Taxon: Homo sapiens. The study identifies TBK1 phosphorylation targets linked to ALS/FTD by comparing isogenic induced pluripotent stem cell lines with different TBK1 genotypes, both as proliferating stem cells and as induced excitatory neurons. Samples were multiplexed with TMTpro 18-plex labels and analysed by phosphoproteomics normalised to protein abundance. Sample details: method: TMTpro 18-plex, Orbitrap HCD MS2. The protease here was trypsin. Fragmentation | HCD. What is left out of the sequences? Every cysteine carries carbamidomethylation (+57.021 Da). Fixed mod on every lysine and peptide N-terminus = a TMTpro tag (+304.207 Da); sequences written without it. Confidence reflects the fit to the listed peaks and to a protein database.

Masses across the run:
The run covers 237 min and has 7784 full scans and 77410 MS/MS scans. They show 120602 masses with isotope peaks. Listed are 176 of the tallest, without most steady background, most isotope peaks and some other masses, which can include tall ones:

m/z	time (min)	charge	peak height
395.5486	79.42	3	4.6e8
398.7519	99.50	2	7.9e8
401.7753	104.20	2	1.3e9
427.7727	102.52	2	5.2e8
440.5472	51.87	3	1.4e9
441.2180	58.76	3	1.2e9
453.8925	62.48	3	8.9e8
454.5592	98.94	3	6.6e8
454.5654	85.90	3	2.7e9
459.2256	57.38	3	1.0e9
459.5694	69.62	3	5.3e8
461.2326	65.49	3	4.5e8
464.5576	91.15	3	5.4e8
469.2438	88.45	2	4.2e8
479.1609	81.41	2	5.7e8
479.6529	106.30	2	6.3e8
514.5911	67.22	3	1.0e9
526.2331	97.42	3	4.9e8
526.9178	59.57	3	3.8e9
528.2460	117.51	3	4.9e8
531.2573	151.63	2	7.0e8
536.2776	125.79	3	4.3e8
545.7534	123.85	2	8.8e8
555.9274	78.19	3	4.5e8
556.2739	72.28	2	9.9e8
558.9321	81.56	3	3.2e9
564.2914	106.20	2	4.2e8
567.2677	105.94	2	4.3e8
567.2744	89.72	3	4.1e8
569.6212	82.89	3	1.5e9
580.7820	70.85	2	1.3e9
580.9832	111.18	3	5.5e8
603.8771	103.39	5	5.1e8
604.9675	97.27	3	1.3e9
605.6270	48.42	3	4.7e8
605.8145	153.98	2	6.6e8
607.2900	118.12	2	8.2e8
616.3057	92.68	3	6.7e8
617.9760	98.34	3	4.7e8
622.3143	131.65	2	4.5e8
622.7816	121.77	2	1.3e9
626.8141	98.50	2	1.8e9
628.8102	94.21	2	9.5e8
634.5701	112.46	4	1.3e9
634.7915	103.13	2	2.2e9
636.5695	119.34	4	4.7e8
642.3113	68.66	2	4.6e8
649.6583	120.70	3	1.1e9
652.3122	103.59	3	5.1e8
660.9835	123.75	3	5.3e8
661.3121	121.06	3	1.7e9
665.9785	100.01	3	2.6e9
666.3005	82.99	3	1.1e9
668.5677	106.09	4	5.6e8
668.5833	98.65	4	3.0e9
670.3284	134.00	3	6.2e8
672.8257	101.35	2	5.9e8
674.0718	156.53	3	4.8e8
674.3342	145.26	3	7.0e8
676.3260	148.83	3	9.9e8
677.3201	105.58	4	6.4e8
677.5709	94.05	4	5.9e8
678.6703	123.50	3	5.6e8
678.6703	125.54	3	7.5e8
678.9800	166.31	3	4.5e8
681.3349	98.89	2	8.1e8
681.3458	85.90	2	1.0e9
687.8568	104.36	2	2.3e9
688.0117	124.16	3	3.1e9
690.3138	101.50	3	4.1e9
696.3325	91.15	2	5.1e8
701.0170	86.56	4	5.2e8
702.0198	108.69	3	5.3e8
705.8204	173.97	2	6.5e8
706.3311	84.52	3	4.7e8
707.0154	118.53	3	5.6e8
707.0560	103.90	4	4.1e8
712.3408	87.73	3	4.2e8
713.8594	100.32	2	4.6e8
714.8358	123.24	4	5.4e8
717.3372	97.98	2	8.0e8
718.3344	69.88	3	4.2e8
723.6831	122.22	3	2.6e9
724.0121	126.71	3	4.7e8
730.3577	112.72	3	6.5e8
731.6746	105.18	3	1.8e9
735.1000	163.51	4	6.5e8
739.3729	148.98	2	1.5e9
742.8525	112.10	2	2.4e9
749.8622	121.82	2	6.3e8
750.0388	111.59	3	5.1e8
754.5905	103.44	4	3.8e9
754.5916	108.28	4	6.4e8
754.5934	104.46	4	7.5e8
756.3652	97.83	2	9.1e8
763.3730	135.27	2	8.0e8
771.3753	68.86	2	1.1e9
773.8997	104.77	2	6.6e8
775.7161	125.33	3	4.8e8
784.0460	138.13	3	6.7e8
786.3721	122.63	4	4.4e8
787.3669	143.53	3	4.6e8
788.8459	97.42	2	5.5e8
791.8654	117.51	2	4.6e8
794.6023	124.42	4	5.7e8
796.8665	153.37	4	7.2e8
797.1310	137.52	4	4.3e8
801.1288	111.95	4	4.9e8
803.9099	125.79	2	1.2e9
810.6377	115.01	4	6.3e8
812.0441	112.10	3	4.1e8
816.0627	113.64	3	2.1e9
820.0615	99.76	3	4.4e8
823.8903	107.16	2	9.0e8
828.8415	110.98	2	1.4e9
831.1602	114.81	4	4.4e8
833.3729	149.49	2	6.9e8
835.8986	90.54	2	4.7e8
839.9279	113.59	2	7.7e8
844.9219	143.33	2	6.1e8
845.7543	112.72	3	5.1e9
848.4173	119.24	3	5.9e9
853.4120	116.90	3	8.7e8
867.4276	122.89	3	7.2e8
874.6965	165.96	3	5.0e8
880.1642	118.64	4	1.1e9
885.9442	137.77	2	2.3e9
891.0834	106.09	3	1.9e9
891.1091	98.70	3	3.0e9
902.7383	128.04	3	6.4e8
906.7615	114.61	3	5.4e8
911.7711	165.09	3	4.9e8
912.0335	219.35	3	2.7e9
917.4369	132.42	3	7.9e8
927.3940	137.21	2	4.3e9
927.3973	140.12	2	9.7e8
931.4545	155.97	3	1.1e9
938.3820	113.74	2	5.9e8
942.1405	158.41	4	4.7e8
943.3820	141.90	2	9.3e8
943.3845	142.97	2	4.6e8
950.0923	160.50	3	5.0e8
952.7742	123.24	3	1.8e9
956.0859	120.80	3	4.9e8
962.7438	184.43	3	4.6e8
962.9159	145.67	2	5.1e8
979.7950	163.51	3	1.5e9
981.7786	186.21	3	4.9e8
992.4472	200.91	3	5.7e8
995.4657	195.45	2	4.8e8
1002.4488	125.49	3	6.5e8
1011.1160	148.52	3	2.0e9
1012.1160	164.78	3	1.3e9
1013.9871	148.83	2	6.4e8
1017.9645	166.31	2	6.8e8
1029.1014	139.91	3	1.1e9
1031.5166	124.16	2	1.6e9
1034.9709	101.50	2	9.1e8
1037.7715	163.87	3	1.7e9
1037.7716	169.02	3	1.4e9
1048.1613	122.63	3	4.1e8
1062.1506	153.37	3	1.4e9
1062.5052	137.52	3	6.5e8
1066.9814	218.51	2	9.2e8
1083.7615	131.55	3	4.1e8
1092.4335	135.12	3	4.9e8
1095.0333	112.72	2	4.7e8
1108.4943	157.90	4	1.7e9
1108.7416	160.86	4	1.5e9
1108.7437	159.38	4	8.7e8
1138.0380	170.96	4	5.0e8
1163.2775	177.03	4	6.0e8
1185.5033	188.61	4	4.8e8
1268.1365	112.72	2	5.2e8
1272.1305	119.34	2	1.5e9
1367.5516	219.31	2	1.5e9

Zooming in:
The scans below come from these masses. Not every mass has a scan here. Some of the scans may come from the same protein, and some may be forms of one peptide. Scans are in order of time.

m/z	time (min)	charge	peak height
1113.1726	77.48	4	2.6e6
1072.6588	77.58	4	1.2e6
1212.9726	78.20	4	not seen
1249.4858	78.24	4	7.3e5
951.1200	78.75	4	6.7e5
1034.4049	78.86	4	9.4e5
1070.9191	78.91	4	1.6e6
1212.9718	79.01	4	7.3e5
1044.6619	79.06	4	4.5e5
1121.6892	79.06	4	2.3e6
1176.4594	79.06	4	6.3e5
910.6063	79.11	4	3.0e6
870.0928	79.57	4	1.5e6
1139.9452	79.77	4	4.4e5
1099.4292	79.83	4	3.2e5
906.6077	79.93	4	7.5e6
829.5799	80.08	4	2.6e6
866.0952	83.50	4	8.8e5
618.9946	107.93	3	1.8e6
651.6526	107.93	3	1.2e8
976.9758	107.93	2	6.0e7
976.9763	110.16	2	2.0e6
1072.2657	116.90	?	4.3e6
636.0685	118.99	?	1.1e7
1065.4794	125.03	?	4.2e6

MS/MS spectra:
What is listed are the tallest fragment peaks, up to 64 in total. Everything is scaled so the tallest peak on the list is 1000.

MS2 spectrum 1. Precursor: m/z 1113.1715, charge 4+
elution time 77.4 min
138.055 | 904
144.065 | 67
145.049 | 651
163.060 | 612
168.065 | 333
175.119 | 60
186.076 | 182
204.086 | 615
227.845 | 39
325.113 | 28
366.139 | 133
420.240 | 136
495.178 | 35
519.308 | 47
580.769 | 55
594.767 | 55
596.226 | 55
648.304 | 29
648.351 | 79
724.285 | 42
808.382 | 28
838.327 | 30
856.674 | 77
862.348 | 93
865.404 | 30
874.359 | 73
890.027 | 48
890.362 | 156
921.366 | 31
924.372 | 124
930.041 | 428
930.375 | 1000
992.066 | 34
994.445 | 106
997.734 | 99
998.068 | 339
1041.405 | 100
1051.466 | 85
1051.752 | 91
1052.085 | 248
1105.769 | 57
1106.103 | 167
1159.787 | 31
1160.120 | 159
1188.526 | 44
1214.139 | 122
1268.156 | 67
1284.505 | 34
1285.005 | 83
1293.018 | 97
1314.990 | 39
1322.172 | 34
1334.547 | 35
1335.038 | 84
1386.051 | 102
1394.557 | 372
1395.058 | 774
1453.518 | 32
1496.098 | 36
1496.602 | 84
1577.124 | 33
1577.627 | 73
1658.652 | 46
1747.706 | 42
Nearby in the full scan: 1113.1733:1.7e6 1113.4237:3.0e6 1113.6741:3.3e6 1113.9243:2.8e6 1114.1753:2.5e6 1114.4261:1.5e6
Top candidate: DVECGEGHFCHDN[+1864.6342]QTCCR
Probability: 0.90
Other candidates: none
Source protein: Progranulin (GRN, P28799)
Labelled peaks: 930.375 [Y1^3+i], 138.055 [oxonium HexNAc fragment], 1395.058 [Y1^2+i], 204.086 [oxonium HexNAc], 930.041 [Y1^3], 1394.557 [Y1^2], 998.068 [Y2^3+i], 168.065 [oxonium HexNAc-2H2O], 1052.085 [Y3^3+i], 186.076 [oxonium HexNAc-H2O], 1106.103 [Y4^3+i], 420.240 [b1], 366.139 [oxonium HexHexNAc], 994.445 [b6], 997.734 [Y2^3], 1293.018 [Y0^2], 862.348 [Y0^3], 1051.752 [Y3^3], 1051.466 [b7], 1496.602 [Y2^2+i], 648.351 [b3], 874.359 [b12^2], 1577.627 [Y3^2+i], 144.065 [oxonium HexNAc fragment], 175.119 [y1], 1105.769 [Y4^3], 594.767 [b8^2], 596.226 [y4], 519.308 [b2], 1188.526 [b8], 724.285 [y5], 1747.706 [b12], 1496.098 [Y2^2], 495.178 [y3], 1577.124 [Y3^2], 1159.787 [Y5^3], 865.404 [b5], 838.327 [y6], 808.382 [b4]

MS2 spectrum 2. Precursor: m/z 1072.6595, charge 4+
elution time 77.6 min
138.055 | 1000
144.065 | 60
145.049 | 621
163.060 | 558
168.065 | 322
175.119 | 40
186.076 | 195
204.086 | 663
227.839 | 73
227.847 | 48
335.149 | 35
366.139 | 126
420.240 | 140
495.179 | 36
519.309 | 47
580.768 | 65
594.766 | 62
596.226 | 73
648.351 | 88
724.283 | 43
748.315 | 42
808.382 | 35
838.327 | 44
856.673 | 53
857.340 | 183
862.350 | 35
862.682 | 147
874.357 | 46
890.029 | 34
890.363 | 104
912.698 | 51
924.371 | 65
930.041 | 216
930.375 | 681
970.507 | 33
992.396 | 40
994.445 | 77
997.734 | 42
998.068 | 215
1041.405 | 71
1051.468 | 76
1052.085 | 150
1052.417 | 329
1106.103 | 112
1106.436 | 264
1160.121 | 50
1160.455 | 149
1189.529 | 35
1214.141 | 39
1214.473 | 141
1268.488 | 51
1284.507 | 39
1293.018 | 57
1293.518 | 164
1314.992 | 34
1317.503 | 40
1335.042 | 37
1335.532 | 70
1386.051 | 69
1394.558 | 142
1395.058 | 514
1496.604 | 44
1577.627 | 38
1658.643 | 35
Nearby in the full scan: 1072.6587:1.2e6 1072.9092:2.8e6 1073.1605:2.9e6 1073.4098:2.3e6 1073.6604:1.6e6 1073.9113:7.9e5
Top candidate: DVECGEGHFCHDN[+1702.5813]QTCCR
Probability: 0.90
Other candidates: none
Source protein: Progranulin (GRN, P28799)
Labelled peaks: 138.055 [oxonium HexNAc fragment], 930.375 [Y1^3+i], 204.086 [oxonium HexNAc], 168.065 [oxonium HexNAc-2H2O], 930.041 [Y1^3], 186.076 [oxonium HexNAc-H2O], 1293.518 [Y0^2+i], 1394.558 [Y1^2], 420.240 [b1], 366.139 [oxonium HexHexNAc], 648.351 [b3], 994.445 [b6], 1051.468 [b7], 596.226 [y4], 594.766 [b8^2], 144.065 [oxonium HexNAc fragment], 1293.018 [Y0^2], 519.309 [b2], 874.357 [b12^2], 838.327 [y6], 724.283 [y5], 997.734 [Y2^3], 748.315 [b10^2], 175.119 [y1], 495.179 [y3], 862.350 [Y0^3], 808.382 [b4], 335.149 [y2]

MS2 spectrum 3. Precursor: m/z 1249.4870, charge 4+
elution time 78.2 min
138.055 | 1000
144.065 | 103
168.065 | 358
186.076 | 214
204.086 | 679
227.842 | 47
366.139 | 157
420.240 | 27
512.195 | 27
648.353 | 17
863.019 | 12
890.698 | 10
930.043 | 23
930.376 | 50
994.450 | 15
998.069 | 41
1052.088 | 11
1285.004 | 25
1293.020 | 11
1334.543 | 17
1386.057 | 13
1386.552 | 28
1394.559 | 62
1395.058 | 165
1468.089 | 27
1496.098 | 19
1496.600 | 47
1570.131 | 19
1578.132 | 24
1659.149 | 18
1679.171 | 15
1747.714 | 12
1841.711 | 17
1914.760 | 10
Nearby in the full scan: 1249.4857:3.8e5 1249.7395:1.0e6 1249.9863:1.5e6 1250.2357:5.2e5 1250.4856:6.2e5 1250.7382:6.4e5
Top candidate: DVECGEGHFCHDNQTCCR, glycosylated (about 2409 Da of glycan, composition uncertain), taking the precursor as the M+1 isotope peak
Probability: 0.90
Other candidates: none
Source protein: Progranulin (GRN, P28799)
Labelled peaks: 138.055 [oxonium HexNAc fragment], 204.086 [oxonium HexNAc], 168.065 [oxonium HexNAc-2H2O], 186.076 [oxonium HexNAc-H2O], 1395.058 [Y1^2+i], 366.139 [oxonium HexHexNAc], 144.065 [oxonium HexNAc fragment], 1394.559 [Y1^2], 930.376 [Y1^3+i], 1496.600 [Y2^2+i], 420.240 [b1], 512.195 [oxonium HexHexNAcFuc], 930.043 [Y1^3], 1496.098 [Y2^2], 648.353 [b3], 994.450 [b6], 1747.714 [b12], 1293.020 [Y0^2]

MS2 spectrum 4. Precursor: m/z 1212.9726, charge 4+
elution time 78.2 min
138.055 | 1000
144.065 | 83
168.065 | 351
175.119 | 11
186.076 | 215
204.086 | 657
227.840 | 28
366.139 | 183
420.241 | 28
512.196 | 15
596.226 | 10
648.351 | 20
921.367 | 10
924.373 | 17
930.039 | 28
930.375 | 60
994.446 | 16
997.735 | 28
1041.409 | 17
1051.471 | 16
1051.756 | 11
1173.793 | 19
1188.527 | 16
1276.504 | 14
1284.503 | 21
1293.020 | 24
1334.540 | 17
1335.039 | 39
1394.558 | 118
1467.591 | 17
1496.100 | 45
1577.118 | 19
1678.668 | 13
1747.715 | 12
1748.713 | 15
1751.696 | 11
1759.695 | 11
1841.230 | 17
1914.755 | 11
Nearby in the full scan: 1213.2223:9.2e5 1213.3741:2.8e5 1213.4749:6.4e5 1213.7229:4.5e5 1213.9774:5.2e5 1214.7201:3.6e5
Top candidate: DVECGEGHFCHDNQTCCR carrying about 2264 Da of N-glycan of unsettled composition
Probability: 0.90
Other candidates: none
Source protein: Progranulin (GRN, P28799)
Labelled peaks: 138.055 [oxonium HexNAc fragment], 204.086 [oxonium HexNAc], 168.065 [oxonium HexNAc-2H2O], 186.076 [oxonium HexNAc-H2O], 366.139 [oxonium HexHexNAc], 1394.558 [Y1^2], 144.065 [oxonium HexNAc fragment], 930.375 [Y1^3+i], 1496.100 [Y2^2], 420.241 [b1], 930.039 [Y1^3], 997.735 [Y2^3], 1293.020 [Y0^2], 648.351 [b3], 1577.118 [Y3^2], 1467.591 [Y1+Fuc^2], 1188.527 [b8], 994.446 [b6], 1051.471 [b7], 1748.713 [b12+i], 512.196 [oxonium HexHexNAcFuc], 1747.715 [b12], 1051.756 [Y3^3], 175.119 [y1], 596.226 [y4]

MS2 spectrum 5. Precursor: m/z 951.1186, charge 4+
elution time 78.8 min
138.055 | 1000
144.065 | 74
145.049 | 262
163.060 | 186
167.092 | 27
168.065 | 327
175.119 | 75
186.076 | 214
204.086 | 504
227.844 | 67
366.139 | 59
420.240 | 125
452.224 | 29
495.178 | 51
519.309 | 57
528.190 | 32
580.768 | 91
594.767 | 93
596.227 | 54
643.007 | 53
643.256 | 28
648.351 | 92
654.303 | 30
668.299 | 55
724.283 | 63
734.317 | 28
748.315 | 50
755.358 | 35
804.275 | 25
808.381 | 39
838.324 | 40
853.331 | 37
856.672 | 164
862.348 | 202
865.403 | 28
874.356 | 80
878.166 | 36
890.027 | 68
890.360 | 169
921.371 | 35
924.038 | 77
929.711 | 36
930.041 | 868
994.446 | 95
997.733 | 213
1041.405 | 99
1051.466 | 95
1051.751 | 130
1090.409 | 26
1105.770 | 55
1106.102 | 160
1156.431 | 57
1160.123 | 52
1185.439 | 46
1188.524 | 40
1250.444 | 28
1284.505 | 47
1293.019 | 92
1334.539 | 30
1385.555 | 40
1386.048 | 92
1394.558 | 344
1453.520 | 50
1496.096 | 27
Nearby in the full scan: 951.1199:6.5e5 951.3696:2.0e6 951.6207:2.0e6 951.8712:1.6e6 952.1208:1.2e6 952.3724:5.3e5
Top candidate: DVECGEGHFCHDN[+1216.4229]QTCCR
Probability: 0.90
Other candidates: none
Source protein: Progranulin (GRN, P28799)
Labelled peaks: 138.055 [oxonium HexNAc fragment], 930.041 [Y1^3], 204.086 [oxonium HexNAc], 1394.558 [Y1^2], 168.065 [oxonium HexNAc-2H2O], 186.076 [oxonium HexNAc-H2O], 997.733 [Y2^3], 862.348 [Y0^3], 1106.102 [Y4^3+i], 1051.751 [Y3^3], 420.240 [b1], 1051.466 [b7], 994.446 [b6], 594.767 [b8^2], 648.351 [b3], 1293.019 [Y0^2], 874.356 [b12^2], 175.119 [y1], 144.065 [oxonium HexNAc fragment], 724.283 [y5], 366.139 [oxonium HexHexNAc], 519.309 [b2], 1105.770 [Y4^3], 668.299 [b9^2], 596.227 [y4], 495.178 [y3], 748.315 [b10^2], 838.324 [y6], 1188.524 [b8], 808.381 [b4], 528.190 [oxonium Hex2HexNAc], 1250.444 [y9], 865.403 [b5], 1496.096 [Y2^2], 1090.409 [y8]

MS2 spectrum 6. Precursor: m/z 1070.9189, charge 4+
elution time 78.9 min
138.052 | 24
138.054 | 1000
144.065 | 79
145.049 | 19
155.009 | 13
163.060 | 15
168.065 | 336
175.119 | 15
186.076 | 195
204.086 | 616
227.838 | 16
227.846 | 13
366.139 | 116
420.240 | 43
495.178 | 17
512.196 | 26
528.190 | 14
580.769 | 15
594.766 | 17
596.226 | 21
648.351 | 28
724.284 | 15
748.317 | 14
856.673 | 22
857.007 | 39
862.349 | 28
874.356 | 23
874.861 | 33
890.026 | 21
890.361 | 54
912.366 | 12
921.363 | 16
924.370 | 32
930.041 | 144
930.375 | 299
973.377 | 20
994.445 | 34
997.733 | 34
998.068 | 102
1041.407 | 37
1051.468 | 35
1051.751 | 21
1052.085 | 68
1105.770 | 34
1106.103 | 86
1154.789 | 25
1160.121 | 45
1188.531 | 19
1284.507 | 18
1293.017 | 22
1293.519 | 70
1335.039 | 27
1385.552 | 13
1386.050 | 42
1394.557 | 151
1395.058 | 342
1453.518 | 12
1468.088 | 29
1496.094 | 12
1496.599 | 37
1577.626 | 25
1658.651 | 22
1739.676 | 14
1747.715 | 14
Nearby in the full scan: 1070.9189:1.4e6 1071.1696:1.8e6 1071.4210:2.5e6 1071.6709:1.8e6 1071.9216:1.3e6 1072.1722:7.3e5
Top candidate: DVECGEGHFCHDNQTCCR with an N-glycan of about 1696 Da, composition not settled
Probability: 0.90
Other candidates: none
Source protein: Progranulin (GRN, P28799)
Labelled peaks: 138.054 [oxonium HexNAc fragment], 204.086 [oxonium HexNAc], 1395.058 [Y1^2+i], 168.065 [oxonium HexNAc-2H2O], 930.375 [Y1^3+i], 186.076 [oxonium HexNAc-H2O], 1394.557 [Y1^2], 930.041 [Y1^3], 366.139 [oxonium HexHexNAc], 998.068 [Y2^3+i], 1106.103 [Y4^3+i], 144.065 [oxonium HexNAc fragment], 1052.085 [Y3^3+i], 420.240 [b1], 1496.599 [Y2^2+i], 1051.468 [b7], 1105.770 [Y4^3], 994.445 [b6], 997.733 [Y2^3], 874.861 [b12^2+i], 862.349 [Y0^3], 648.351 [b3], 512.196 [oxonium HexHexNAcFuc], 874.356 [b12^2], 1293.017 [Y0^2], 596.226 [y4], 1051.751 [Y3^3], 1188.531 [b8], 594.766 [b8^2], 495.178 [y3], 175.119 [y1], 724.284 [y5], 528.190 [oxonium Hex2HexNAc], 1747.715 [b12], 748.317 [b10^2], 1496.094 [Y2^2]

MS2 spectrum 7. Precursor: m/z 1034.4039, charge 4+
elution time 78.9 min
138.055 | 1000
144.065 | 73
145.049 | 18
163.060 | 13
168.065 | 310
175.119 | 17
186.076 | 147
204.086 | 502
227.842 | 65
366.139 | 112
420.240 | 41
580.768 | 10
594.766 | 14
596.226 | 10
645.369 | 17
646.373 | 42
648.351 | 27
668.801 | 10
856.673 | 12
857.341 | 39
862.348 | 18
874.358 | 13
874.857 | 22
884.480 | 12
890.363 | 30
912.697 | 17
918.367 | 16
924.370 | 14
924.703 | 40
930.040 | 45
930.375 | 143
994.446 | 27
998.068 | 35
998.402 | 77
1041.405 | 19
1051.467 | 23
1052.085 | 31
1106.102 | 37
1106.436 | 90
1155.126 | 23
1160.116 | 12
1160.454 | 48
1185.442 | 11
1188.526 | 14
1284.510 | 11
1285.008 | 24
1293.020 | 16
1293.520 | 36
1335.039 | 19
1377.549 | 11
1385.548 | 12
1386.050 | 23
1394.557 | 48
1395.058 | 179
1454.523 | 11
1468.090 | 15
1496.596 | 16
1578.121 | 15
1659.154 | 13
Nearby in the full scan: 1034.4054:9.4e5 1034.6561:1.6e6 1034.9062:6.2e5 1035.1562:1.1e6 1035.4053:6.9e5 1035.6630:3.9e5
Top candidate: DVECGEGHFCHDNQTCCR carrying about 1550 Da of N-glycan of unsettled composition
Probability: 0.90
Other candidates: none
Source protein: Progranulin (GRN, P28799)
Labelled peaks: 138.055 [oxonium HexNAc fragment], 204.086 [oxonium HexNAc], 168.065 [oxonium HexNAc-2H2O], 186.076 [oxonium HexNAc-H2O], 930.375 [Y1^3+i], 366.139 [oxonium HexHexNAc], 144.065 [oxonium HexNAc fragment], 1394.557 [Y1^2], 930.040 [Y1^3], 420.240 [b1], 1293.520 [Y0^2+i], 648.351 [b3], 994.446 [b6], 1051.467 [b7], 874.857 [b12^2+i], 862.348 [Y0^3], 175.119 [y1], 1293.020 [Y0^2], 1188.526 [b8], 594.766 [b8^2], 874.358 [b12^2], 596.226 [y4]

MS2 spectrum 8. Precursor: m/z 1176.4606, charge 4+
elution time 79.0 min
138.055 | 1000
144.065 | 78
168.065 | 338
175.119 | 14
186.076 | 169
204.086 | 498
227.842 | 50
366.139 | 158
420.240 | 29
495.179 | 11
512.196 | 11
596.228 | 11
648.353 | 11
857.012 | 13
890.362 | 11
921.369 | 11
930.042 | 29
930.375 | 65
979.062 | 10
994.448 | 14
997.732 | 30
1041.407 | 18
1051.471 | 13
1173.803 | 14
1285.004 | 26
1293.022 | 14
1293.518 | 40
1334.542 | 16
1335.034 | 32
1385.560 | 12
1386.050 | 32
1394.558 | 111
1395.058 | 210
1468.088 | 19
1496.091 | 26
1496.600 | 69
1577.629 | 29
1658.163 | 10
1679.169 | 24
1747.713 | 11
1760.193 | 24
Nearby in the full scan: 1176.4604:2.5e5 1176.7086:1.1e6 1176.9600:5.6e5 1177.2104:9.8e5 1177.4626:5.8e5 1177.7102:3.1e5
Top candidate: DVECGEGHFCHDNQTCCR with an N-glycan of about 2118 Da, composition not settled
Probability: 0.90
Other candidates: none
Source protein: Progranulin (GRN, P28799)
Labelled peaks: 138.055 [oxonium HexNAc fragment], 204.086 [oxonium HexNAc], 168.065 [oxonium HexNAc-2H2O], 1395.058 [Y1^2+i], 186.076 [oxonium HexNAc-H2O], 366.139 [oxonium HexHexNAc], 1394.558 [Y1^2], 144.065 [oxonium HexNAc fragment], 1496.600 [Y2^2+i], 930.375 [Y1^3+i], 1293.518 [Y0^2+i], 997.732 [Y2^3], 420.240 [b1], 930.042 [Y1^3], 1496.091 [Y2^2], 1293.022 [Y0^2], 175.119 [y1], 994.448 [b6], 1051.471 [b7], 596.228 [y4], 495.179 [y3], 1747.713 [b12], 512.196 [oxonium HexHexNAcFuc], 648.353 [b3], 1658.163 [Y4^2]

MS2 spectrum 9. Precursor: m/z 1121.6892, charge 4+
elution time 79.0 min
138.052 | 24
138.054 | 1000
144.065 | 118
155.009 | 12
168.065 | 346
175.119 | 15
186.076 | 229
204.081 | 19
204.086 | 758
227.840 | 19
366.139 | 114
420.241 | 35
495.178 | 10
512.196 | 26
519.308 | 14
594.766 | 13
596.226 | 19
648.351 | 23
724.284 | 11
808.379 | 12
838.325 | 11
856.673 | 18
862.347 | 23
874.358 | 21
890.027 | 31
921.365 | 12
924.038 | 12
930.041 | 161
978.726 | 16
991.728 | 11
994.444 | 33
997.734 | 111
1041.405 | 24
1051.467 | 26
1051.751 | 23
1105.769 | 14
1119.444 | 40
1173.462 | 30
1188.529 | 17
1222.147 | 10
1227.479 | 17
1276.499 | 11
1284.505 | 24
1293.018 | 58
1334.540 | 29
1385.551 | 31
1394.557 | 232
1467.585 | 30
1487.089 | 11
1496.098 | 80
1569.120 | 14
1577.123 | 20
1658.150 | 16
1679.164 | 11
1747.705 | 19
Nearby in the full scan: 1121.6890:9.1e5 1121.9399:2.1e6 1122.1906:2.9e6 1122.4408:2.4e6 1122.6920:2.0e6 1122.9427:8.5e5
Top candidate: DVECGEGHFCHDNQTCCR plus an N-glycan near 1899 Da; its composition is open
Probability: 0.90
Other candidates: none
Source protein: Progranulin (GRN, P28799)
Labelled peaks: 138.054 [oxonium HexNAc fragment], 204.086 [oxonium HexNAc], 168.065 [oxonium HexNAc-2H2O], 1394.557 [Y1^2], 186.076 [oxonium HexNAc-H2O], 930.041 [Y1^3], 144.065 [oxonium HexNAc fragment], 366.139 [oxonium HexHexNAc], 997.734 [Y2^3], 1496.098 [Y2^2], 1293.018 [Y0^2], 420.241 [b1], 994.444 [b6], 1467.585 [Y1+Fuc^2], 512.196 [oxonium HexHexNAcFuc], 1051.467 [b7], 648.351 [b3], 862.347 [Y0^3], 1051.751 [Y3^3], 874.358 [b12^2], 1577.123 [Y3^2], 1747.705 [b12], 596.226 [y4], 1188.529 [b8], 1658.150 [Y4^2], 978.726 [Y1+Fuc^3], 175.119 [y1], 519.308 [b2], 1569.120 [Y2+Fuc^2], 1105.769 [Y4^3], 594.766 [b8^2], 808.379 [b4], 724.284 [y5], 838.325 [y6], 495.178 [y3]

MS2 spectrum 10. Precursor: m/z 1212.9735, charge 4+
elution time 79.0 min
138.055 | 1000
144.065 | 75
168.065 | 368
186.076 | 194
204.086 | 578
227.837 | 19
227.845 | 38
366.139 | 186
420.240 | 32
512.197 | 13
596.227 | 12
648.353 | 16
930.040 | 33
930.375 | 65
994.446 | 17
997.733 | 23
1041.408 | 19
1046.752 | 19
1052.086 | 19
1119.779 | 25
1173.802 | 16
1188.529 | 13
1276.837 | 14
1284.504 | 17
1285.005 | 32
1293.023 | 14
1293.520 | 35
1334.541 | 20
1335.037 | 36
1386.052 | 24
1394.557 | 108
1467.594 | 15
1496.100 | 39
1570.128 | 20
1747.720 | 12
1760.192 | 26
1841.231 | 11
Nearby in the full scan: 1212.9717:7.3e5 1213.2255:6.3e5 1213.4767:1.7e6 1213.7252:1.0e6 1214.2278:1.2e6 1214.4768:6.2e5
Top candidate: DVECGEGHFCHDNQTCCR, glycosylated (about 2264 Da of glycan, composition uncertain)
Probability: 0.90
Other candidates: none
Source protein: Progranulin (GRN, P28799)
Labelled peaks: 138.055 [oxonium HexNAc fragment], 204.086 [oxonium HexNAc], 168.065 [oxonium HexNAc-2H2O], 186.076 [oxonium HexNAc-H2O], 366.139 [oxonium HexHexNAc], 1394.557 [Y1^2], 144.065 [oxonium HexNAc fragment], 930.375 [Y1^3+i], 1496.100 [Y2^2], 1293.520 [Y0^2+i], 930.040 [Y1^3], 420.240 [b1], 997.733 [Y2^3], 994.446 [b6], 648.353 [b3], 1467.594 [Y1+Fuc^2], 1293.023 [Y0^2], 1188.529 [b8], 512.197 [oxonium HexHexNAcFuc], 596.227 [y4], 1747.720 [b12]

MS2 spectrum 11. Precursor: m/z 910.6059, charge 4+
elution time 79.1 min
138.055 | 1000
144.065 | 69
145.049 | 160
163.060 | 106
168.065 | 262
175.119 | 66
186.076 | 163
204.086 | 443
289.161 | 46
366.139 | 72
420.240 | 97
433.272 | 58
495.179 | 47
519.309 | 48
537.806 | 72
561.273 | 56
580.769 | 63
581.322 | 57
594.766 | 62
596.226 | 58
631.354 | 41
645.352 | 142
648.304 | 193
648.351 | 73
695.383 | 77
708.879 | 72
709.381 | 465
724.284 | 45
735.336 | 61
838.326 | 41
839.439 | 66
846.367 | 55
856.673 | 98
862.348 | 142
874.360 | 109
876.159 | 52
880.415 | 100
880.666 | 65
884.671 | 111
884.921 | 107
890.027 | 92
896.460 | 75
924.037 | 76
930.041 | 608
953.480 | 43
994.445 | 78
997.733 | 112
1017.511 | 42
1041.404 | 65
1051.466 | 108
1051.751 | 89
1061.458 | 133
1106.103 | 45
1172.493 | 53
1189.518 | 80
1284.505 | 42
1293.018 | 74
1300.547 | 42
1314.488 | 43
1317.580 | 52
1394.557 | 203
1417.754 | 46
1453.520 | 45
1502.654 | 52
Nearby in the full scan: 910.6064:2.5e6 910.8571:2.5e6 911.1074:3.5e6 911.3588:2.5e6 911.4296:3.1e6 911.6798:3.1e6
Top candidate: DVECGEGHFCHDN[+1054.3700]QTCCR
Probability: 0.90
Other candidates: none
Source protein: Progranulin (GRN, P28799)
Labelled peaks: 138.055 [oxonium HexNAc fragment], 930.041 [Y1^3], 204.086 [oxonium HexNAc], 168.065 [oxonium HexNAc-2H2O], 1394.557 [Y1^2], 186.076 [oxonium HexNAc-H2O], 862.348 [Y0^3], 997.733 [Y2^3], 874.360 [b12^2], 1051.466 [b7], 420.240 [b1], 1051.751 [Y3^3], 994.445 [b6], 1293.018 [Y0^2], 648.351 [b3], 366.139 [oxonium HexHexNAc], 144.065 [oxonium HexNAc fragment], 175.119 [y1], 594.766 [b8^2], 596.226 [y4], 1317.580 [b9-H2O], 519.309 [b2], 495.179 [y3], 724.284 [y5], 838.326 [y6]

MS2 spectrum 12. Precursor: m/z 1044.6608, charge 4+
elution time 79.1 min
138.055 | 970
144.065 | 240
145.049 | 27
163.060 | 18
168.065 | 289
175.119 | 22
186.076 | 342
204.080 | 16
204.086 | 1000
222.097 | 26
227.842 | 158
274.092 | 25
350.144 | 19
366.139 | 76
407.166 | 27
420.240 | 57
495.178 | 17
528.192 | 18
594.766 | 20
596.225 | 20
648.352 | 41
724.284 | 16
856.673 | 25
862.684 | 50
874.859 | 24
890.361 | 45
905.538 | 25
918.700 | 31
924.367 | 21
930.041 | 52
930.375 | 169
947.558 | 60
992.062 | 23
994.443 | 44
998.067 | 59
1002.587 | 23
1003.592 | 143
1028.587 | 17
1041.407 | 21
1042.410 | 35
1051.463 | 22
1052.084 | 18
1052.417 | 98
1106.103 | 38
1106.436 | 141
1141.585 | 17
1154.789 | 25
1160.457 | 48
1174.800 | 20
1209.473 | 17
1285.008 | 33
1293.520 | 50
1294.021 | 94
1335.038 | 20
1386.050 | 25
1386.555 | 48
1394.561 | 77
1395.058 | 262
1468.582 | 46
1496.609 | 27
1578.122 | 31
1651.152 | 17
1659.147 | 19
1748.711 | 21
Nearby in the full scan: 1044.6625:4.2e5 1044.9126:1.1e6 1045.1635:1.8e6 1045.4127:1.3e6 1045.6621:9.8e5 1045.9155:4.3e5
Top candidate: not identified

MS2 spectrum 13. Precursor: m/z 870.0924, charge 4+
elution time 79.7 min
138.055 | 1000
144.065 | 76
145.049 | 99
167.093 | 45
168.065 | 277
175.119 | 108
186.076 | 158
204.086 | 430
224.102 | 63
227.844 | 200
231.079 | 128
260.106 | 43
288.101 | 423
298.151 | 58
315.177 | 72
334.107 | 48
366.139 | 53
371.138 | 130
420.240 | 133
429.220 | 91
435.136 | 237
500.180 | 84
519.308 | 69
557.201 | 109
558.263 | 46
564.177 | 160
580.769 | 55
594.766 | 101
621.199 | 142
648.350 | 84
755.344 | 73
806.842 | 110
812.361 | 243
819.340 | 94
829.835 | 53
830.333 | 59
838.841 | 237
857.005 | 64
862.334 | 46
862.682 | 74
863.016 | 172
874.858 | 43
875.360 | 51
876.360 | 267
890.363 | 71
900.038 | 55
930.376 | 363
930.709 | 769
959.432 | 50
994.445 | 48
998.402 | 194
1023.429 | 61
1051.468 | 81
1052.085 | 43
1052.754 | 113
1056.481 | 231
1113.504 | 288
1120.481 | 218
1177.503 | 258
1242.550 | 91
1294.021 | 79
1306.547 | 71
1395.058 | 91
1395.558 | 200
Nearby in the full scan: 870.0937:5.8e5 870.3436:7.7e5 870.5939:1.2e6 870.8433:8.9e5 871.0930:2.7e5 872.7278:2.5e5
Top candidate: unknown

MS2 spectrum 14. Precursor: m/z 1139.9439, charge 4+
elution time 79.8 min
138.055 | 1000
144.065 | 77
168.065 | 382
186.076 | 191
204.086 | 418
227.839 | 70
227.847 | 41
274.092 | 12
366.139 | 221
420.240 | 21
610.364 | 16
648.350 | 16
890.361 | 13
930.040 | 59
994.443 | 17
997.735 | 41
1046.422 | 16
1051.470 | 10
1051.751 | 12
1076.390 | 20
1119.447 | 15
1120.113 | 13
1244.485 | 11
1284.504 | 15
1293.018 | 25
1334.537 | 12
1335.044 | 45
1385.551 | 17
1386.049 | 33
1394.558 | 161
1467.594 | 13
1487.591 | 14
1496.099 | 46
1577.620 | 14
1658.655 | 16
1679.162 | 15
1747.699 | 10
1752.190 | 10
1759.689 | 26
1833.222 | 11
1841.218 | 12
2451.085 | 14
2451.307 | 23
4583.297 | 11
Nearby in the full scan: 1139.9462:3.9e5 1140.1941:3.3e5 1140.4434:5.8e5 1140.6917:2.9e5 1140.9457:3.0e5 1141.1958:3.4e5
Top candidate: DVECGEGHFCHDN[+1971.7189]QTCCR
Probability: 0.90
Other candidates: none
Source protein: Progranulin (GRN, P28799)
Labelled peaks: 138.055 [oxonium HexNAc fragment], 204.086 [oxonium HexNAc], 168.065 [oxonium HexNAc-2H2O], 366.139 [oxonium HexHexNAc], 186.076 [oxonium HexNAc-H2O], 1394.558 [Y1^2], 144.065 [oxonium HexNAc fragment], 930.040 [Y1^3], 1496.099 [Y2^2], 997.735 [Y2^3], 1293.018 [Y0^2], 420.240 [b1], 994.443 [b6], 648.350 [b3], 1046.422 [Y2+Fuc^3], 1467.594 [Y1+Fuc^2], 1051.751 [Y3^3], 1051.470 [b7], 1747.699 [b12]

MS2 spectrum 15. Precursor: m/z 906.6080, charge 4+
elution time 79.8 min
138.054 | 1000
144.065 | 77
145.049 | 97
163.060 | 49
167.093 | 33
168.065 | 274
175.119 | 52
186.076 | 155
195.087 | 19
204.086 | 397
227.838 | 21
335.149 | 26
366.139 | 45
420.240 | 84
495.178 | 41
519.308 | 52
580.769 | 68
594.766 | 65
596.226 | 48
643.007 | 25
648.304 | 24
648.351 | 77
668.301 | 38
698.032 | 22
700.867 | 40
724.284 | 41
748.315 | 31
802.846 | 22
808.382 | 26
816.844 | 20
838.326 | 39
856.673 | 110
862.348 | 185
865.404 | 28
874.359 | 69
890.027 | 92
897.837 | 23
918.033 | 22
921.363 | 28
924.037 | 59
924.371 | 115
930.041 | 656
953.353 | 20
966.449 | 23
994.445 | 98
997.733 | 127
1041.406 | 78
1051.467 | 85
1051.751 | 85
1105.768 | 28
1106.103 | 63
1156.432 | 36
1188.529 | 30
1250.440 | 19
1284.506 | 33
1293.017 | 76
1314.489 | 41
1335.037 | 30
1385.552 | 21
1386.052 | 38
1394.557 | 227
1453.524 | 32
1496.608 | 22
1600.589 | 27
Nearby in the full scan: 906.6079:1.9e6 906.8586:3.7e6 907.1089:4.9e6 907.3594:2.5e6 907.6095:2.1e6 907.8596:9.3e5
Top candidate: DVECGEGHFCHDN[+1038.3751]QTCCR
Probability: 0.90
Other candidates: none
Source protein: Progranulin (GRN, P28799)
Labelled peaks: 138.054 [oxonium HexNAc fragment], 930.041 [Y1^3], 204.086 [oxonium HexNAc], 168.065 [oxonium HexNAc-2H2O], 1394.557 [Y1^2], 862.348 [Y0^3], 186.076 [oxonium HexNAc-H2O], 997.733 [Y2^3], 994.445 [b6], 1051.751 [Y3^3], 1051.467 [b7], 420.240 [b1], 144.065 [oxonium HexNAc fragment], 648.351 [b3], 1293.017 [Y0^2], 874.359 [b12^2], 594.766 [b8^2], 1106.103 [Y4^3+i], 519.308 [b2], 175.119 [y1], 596.226 [y4], 366.139 [oxonium HexHexNAc], 495.178 [y3], 724.284 [y5], 838.326 [y6], 668.301 [b9^2], 167.093 [int GH-CO], 748.315 [b10^2], 1188.529 [b8], 1105.768 [Y4^3], 865.404 [b5], 335.149 [y2], 808.382 [b4], 966.449 [a6], 816.844 [b11^2], 953.353 [y7], 195.087 [int GH], 1250.440 [y9]

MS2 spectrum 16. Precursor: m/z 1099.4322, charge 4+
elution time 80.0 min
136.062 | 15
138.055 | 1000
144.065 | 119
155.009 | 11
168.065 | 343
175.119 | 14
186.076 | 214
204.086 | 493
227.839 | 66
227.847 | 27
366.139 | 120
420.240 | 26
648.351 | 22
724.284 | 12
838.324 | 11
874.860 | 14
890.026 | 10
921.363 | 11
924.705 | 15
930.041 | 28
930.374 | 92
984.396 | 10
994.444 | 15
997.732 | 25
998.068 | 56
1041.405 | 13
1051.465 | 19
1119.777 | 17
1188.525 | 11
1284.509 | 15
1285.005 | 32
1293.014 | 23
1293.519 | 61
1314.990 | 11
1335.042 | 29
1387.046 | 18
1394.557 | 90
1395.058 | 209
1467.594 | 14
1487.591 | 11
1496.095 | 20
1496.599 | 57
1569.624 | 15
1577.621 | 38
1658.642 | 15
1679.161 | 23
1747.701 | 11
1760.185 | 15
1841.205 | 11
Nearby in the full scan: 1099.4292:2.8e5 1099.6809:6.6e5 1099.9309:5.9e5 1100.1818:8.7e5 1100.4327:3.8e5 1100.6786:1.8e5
Top candidate: DVECGEGHFCHDN[+1809.6661]QTCCR
Probability: 0.90
Other candidates: none
Source protein: Progranulin (GRN, P28799)
Labelled peaks: 138.055 [oxonium HexNAc fragment], 204.086 [oxonium HexNAc], 168.065 [oxonium HexNAc-2H2O], 186.076 [oxonium HexNAc-H2O], 1395.058 [Y1^2+i], 366.139 [oxonium HexHexNAc], 144.065 [oxonium HexNAc fragment], 1394.557 [Y1^2], 1293.519 [Y0^2+i], 1496.599 [Y2^2+i], 998.068 [Y2^3+i], 930.041 [Y1^3], 420.240 [b1], 997.732 [Y2^3], 1293.014 [Y0^2], 648.351 [b3], 1496.095 [Y2^2], 1051.465 [b7], 994.444 [b6], 1467.594 [Y1+Fuc^2], 175.119 [y1], 724.284 [y5], 1747.701 [b12], 1188.525 [b8], 838.324 [y6]

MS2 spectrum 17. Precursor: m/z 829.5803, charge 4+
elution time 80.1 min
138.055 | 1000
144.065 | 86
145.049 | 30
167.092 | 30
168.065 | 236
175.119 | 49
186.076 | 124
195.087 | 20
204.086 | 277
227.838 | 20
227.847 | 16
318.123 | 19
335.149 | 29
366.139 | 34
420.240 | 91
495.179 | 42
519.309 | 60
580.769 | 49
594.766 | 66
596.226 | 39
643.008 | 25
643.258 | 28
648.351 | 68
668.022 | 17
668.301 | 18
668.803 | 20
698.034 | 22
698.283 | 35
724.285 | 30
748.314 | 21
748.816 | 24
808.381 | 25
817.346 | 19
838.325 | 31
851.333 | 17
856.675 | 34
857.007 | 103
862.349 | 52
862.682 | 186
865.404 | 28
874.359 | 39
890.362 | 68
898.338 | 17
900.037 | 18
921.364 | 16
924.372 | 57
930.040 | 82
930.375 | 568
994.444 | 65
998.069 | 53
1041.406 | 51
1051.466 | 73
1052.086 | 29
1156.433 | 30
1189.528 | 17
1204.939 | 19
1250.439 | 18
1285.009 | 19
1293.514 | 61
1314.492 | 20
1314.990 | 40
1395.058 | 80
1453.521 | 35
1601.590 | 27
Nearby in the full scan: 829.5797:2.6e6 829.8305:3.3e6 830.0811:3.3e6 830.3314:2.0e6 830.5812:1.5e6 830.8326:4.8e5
Top candidate: DVECGEGHFCHDN[+730.2644]QTCCR
Probability: 0.90
Other candidates: none
Source protein: Progranulin (GRN, P28799)
Labelled peaks: 138.055 [oxonium HexNAc fragment], 204.086 [oxonium HexNAc], 168.065 [oxonium HexNAc-2H2O], 186.076 [oxonium HexNAc-H2O], 420.240 [b1], 144.065 [oxonium HexNAc fragment], 930.040 [Y1^3], 1051.466 [b7], 648.351 [b3], 594.766 [b8^2], 994.444 [b6], 519.309 [b2], 862.349 [Y0^3], 175.119 [y1], 495.179 [y3], 596.226 [y4], 874.359 [b12^2], 366.139 [oxonium HexHexNAc], 838.325 [y6], 167.092 [int GH-CO], 724.285 [y5], 335.149 [y2], 865.404 [b5], 808.381 [b4], 748.816 [b10^2+i], 748.314 [b10^2], 195.087 [int GH], 668.803 [b9^2+i], 318.123 [y2-NH3], 668.301 [b9^2], 1250.439 [y9]

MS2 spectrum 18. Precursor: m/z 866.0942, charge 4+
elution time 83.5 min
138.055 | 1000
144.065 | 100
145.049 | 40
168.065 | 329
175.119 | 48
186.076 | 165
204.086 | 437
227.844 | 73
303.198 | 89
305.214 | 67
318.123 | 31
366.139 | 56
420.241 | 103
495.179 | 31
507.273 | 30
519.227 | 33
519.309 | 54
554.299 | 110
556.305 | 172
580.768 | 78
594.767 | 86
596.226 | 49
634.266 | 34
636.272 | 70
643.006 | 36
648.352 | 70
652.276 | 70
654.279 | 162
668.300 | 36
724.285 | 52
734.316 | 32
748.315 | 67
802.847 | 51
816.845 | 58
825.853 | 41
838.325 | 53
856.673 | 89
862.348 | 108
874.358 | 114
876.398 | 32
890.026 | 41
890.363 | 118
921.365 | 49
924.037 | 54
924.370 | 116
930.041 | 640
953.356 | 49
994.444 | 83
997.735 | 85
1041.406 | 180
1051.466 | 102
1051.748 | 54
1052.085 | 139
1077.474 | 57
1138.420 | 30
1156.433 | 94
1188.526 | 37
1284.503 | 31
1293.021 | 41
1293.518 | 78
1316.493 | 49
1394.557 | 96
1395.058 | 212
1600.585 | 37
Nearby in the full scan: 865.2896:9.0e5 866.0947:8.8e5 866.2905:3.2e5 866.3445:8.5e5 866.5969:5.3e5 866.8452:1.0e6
Top candidate: DVECGEGHFCHDNQTCCR with an N-glycan of about 876 Da, composition not settled
Probability: 0.90
Other candidates: none
Source protein: Progranulin (GRN, P28799)
Labelled peaks: 138.055 [oxonium HexNAc fragment], 930.041 [Y1^3], 204.086 [oxonium HexNAc], 168.065 [oxonium HexNAc-2H2O], 1395.058 [Y1^2+i], 186.076 [oxonium HexNAc-H2O], 1052.085 [Y3^3+i], 874.358 [b12^2], 862.348 [Y0^3], 420.241 [b1], 1051.466 [b7], 144.065 [oxonium HexNAc fragment], 1394.557 [Y1^2], 594.767 [b8^2], 997.735 [Y2^3], 994.444 [b6], 1293.518 [Y0^2+i], 648.352 [b3], 305.214 [cleaved tag], 748.315 [b10^2], 816.845 [b11^2], 366.139 [oxonium HexHexNAc], 1051.748 [Y3^3], 519.309 [b2], 838.325 [y6], 724.285 [y5], 596.226 [y4], 953.356 [y7], 175.119 [y1], 1293.021 [Y0^2], 1188.526 [b8], 668.300 [b9^2], 495.179 [y3], 318.123 [y2-NH3]

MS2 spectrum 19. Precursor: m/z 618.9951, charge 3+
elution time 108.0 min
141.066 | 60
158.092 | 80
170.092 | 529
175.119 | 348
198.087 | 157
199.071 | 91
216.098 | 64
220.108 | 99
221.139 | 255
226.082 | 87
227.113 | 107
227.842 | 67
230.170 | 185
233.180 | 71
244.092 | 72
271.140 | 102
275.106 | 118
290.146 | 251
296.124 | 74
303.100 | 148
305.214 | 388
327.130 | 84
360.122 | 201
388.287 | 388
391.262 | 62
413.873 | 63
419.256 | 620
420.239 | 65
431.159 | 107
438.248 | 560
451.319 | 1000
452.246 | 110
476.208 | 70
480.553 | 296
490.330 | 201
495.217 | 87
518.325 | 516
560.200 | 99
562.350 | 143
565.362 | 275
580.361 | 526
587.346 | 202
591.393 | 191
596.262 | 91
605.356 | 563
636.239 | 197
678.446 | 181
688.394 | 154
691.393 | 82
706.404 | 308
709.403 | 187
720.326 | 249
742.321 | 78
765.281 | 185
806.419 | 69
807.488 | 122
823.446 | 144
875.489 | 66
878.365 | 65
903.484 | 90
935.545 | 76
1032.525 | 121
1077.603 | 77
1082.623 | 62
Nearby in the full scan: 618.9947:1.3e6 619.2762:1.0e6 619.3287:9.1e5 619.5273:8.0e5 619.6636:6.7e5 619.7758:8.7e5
Top candidate: no confident match

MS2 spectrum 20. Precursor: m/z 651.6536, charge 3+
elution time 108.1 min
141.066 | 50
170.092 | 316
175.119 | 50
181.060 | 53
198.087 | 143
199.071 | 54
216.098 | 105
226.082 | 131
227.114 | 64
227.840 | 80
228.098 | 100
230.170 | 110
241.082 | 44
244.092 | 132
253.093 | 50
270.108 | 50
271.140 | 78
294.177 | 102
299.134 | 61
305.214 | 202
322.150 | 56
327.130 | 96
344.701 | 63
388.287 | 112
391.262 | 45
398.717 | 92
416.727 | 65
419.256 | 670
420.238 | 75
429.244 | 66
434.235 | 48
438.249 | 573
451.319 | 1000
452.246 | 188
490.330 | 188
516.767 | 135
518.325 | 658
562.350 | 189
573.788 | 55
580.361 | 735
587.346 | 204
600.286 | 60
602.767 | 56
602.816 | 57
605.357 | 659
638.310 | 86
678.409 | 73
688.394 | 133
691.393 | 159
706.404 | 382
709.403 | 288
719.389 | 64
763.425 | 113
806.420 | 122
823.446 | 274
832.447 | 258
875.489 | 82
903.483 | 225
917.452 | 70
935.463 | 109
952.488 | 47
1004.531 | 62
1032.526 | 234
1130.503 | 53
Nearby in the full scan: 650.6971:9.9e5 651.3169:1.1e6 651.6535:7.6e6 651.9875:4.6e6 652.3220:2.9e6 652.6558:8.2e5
Top candidate: NVSTGS[+79.9663]AENEEK
Probability: 0.99
Other candidates: none
Source protein: C-Jun-amino-terminal kinase-interacting protein 4 (SPAG9, O60271)
Labelled peaks: 451.319 [y1], 580.361 [y2], 419.256 [b1], 605.357 [b3], 518.325 [b2], 706.404 [b4], 709.403 [y3], 823.446 [y4], 832.447 [b6-H3PO4], 1032.526 [b8-H3PO4], 903.483 [b7-H3PO4], 587.346 [b3-H2O], 305.214 [cleaved tag], 562.350 [y2-H2O], 490.330 [a2], 691.393 [y3-H2O], 688.394 [b4-H2O], 244.092 [int EN], 226.082 [int EN-H2O], 806.420 [y4-NH3], 763.425 [b5], 935.463 [y5-NH3], 216.098 [int EN-CO], 678.409 [a4], 1130.503 [b8], 952.488 [y5], 391.262 [a1]

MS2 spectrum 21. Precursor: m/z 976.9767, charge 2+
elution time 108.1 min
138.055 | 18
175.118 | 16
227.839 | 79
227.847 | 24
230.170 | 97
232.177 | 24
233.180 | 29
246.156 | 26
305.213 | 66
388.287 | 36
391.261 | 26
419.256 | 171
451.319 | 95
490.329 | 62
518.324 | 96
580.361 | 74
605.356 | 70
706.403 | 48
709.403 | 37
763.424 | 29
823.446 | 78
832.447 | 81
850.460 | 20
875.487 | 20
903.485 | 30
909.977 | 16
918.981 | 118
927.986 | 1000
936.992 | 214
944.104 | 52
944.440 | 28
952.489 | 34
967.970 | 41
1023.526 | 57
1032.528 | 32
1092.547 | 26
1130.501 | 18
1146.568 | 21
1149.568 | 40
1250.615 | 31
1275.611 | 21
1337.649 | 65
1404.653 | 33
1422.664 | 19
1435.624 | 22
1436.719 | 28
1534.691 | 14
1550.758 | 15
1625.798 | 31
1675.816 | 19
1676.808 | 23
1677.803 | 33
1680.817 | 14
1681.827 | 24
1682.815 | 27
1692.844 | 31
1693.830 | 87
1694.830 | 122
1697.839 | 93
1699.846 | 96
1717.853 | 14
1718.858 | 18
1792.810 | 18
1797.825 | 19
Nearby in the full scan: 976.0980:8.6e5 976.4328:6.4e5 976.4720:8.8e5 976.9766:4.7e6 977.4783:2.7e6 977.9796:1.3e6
Same neutral mass as scan 20, at another charge and at about the same time. Shared peaks include that scan's b4, b5, b8, y1, y2, y3, y4 and y5.
Top candidate: NVSTGS[+79.9663]AENEEK
Probability: 0.99
Other candidates: none
Source protein: C-Jun-amino-terminal kinase-interacting protein 4 (SPAG9, O60271)
Labelled peaks: 927.986 [p-H3PO4^2], 419.256 [b1], 518.324 [b2], 451.319 [y1], 832.447 [b6-H3PO4], 823.446 [y4], 580.361 [y2], 605.356 [b3], 305.213 [cleaved tag], 1337.649 [y10-H3PO4], 490.329 [a2], 1023.526 [y6], 706.403 [b4], 967.970 [p-H2O^2], 1149.568 [y8-H3PO4], 709.403 [y3], 952.489 [y5], 1404.653 [b11-H3PO4], 1032.528 [b8-H3PO4], 1250.615 [y9-H3PO4], 903.485 [b7-H3PO4], 763.424 [b5], 1436.719 [y11-H3PO4], 1092.547 [y7-H3PO4], 391.261 [a1], 1435.624 [y10], 1275.611 [b10-H3PO4], 1146.568 [b9-H3PO4], 1130.501 [b8], 1534.691 [y11]

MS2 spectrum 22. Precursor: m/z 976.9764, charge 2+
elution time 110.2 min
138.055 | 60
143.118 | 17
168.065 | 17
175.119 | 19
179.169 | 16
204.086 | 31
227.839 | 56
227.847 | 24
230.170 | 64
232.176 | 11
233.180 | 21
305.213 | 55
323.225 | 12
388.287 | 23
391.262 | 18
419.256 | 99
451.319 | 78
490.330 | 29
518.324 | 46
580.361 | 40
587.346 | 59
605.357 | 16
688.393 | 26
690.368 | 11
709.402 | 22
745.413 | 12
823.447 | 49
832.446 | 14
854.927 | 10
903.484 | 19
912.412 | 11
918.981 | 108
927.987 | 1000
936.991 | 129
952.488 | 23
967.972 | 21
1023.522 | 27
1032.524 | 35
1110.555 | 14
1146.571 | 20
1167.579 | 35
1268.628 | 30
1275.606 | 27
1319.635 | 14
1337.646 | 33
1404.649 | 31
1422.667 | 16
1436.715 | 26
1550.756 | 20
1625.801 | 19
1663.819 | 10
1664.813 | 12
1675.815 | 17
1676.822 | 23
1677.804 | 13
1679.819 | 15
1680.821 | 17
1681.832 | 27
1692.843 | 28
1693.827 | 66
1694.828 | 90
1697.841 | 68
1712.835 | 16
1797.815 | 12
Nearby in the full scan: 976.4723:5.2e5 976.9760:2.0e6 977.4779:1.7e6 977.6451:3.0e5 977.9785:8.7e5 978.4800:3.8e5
Same precursor as scan 21, but 2 min later. A modification may sit on another residue here, which would move the fragments between the two sites. Shared peaks include scan 21's b1, b2, y1, y2, y3, y4, y5 and y6.
Top candidate: NVS[+79.9663]TGSAENEEK
Probability: 0.80
Other candidates: NVST[+79.9663]GSAENEEK [0.20]
Source protein: C-Jun-amino-terminal kinase-interacting protein 4 (SPAG9, O60271)
Labelled peaks for the first candidate: 927.987 [p-H3PO4^2], 419.256 [b1], 451.319 [y1], 587.346 [b3-H3PO4], 305.213 [cleaved tag], 823.447 [y4], 518.324 [b2], 580.361 [y2], 1167.579 [y8], 1032.524 [b8-H3PO4], 1337.646 [y10-H3PO4], 1404.649 [b11-H3PO4], 1268.628 [y9], 490.330 [a2], 1023.522 [y6], 1275.606 [b10-H3PO4], 1436.715 [y11-H3PO4], 688.393 [b4-H3PO4], 952.488 [y5], 709.402 [y3], 967.972 [p-H2O^2], 1146.571 [b9-H3PO4], 903.484 [b7-H3PO4], 391.262 [a1], 1110.555 [y7], 832.446 [b6-H3PO4], 745.413 [b5-H3PO4], 912.412 [b6-H2O]

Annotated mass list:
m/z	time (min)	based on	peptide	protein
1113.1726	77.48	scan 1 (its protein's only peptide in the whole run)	DVECGEGHFCHDN[+1864.6342]QTCCR	GRN (rests on one peptide)
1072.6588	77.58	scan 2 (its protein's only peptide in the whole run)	DVECGEGHFCHDN[+1702.5813]QTCCR	GRN (rests on one peptide)
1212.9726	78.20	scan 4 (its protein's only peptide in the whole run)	DVECGEGHFCHDNQTCCR, glycosylated (about 2264 Da of glycan, composition uncertain)	GRN (rests on one peptide)
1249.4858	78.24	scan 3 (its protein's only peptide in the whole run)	DVECGEGHFCHDNQTCCR plus an N-glycan near 2409 Da; its composition is open, taking the precursor as the M+1 isotope peak	GRN (rests on one peptide)
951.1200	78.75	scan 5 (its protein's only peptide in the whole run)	DVECGEGHFCHDN[+1216.4229]QTCCR	GRN (rests on one peptide)
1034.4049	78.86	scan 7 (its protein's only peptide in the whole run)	DVECGEGHFCHDNQTCCR with an N-glycan of about 1550 Da, composition not settled	GRN (rests on one peptide)
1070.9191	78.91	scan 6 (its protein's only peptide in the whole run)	DVECGEGHFCHDNQTCCR, glycosylated (about 1696 Da of glycan, composition uncertain)	GRN (rests on one peptide)
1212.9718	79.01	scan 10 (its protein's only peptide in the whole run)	DVECGEGHFCHDNQTCCR, glycosylated (about 2264 Da of glycan, composition uncertain)	GRN (rests on one peptide)
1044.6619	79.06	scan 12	unknown	-
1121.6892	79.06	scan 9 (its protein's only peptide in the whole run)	DVECGEGHFCHDNQTCCR with an N-glycan of about 1899 Da, composition not settled	GRN (rests on one peptide)
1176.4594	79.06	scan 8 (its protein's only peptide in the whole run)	DVECGEGHFCHDNQTCCR, glycosylated (about 2118 Da of glycan, composition uncertain)	GRN (rests on one peptide)
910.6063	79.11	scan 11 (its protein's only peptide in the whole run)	DVECGEGHFCHDN[+1054.3700]QTCCR	GRN (rests on one peptide)
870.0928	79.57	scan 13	unknown	-
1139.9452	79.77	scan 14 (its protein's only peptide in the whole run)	DVECGEGHFCHDN[+1971.7189]QTCCR	GRN (rests on one peptide)
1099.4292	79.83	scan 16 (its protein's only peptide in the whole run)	DVECGEGHFCHDN[+1809.6661]QTCCR	GRN (rests on one peptide)
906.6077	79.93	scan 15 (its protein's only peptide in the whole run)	DVECGEGHFCHDN[+1038.3751]QTCCR	GRN (rests on one peptide)
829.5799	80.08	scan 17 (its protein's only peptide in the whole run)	DVECGEGHFCHDN[+730.2644]QTCCR	GRN (rests on one peptide)
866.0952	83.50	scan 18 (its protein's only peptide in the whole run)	DVECGEGHFCHDNQTCCR plus an N-glycan near 876 Da; its composition is open	GRN (rests on one peptide)
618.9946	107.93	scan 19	unknown	-
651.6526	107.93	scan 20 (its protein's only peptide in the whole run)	NVSTGS[+79.9663]AENEEK	SPAG9 (rests on one peptide)
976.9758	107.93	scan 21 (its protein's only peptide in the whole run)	NVSTGS[+79.9663]AENEEK	SPAG9 (rests on one peptide)
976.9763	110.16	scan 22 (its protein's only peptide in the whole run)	NVS[+79.9663]TGSAENEEK (site uncertain)	SPAG9 (rests on one peptide)
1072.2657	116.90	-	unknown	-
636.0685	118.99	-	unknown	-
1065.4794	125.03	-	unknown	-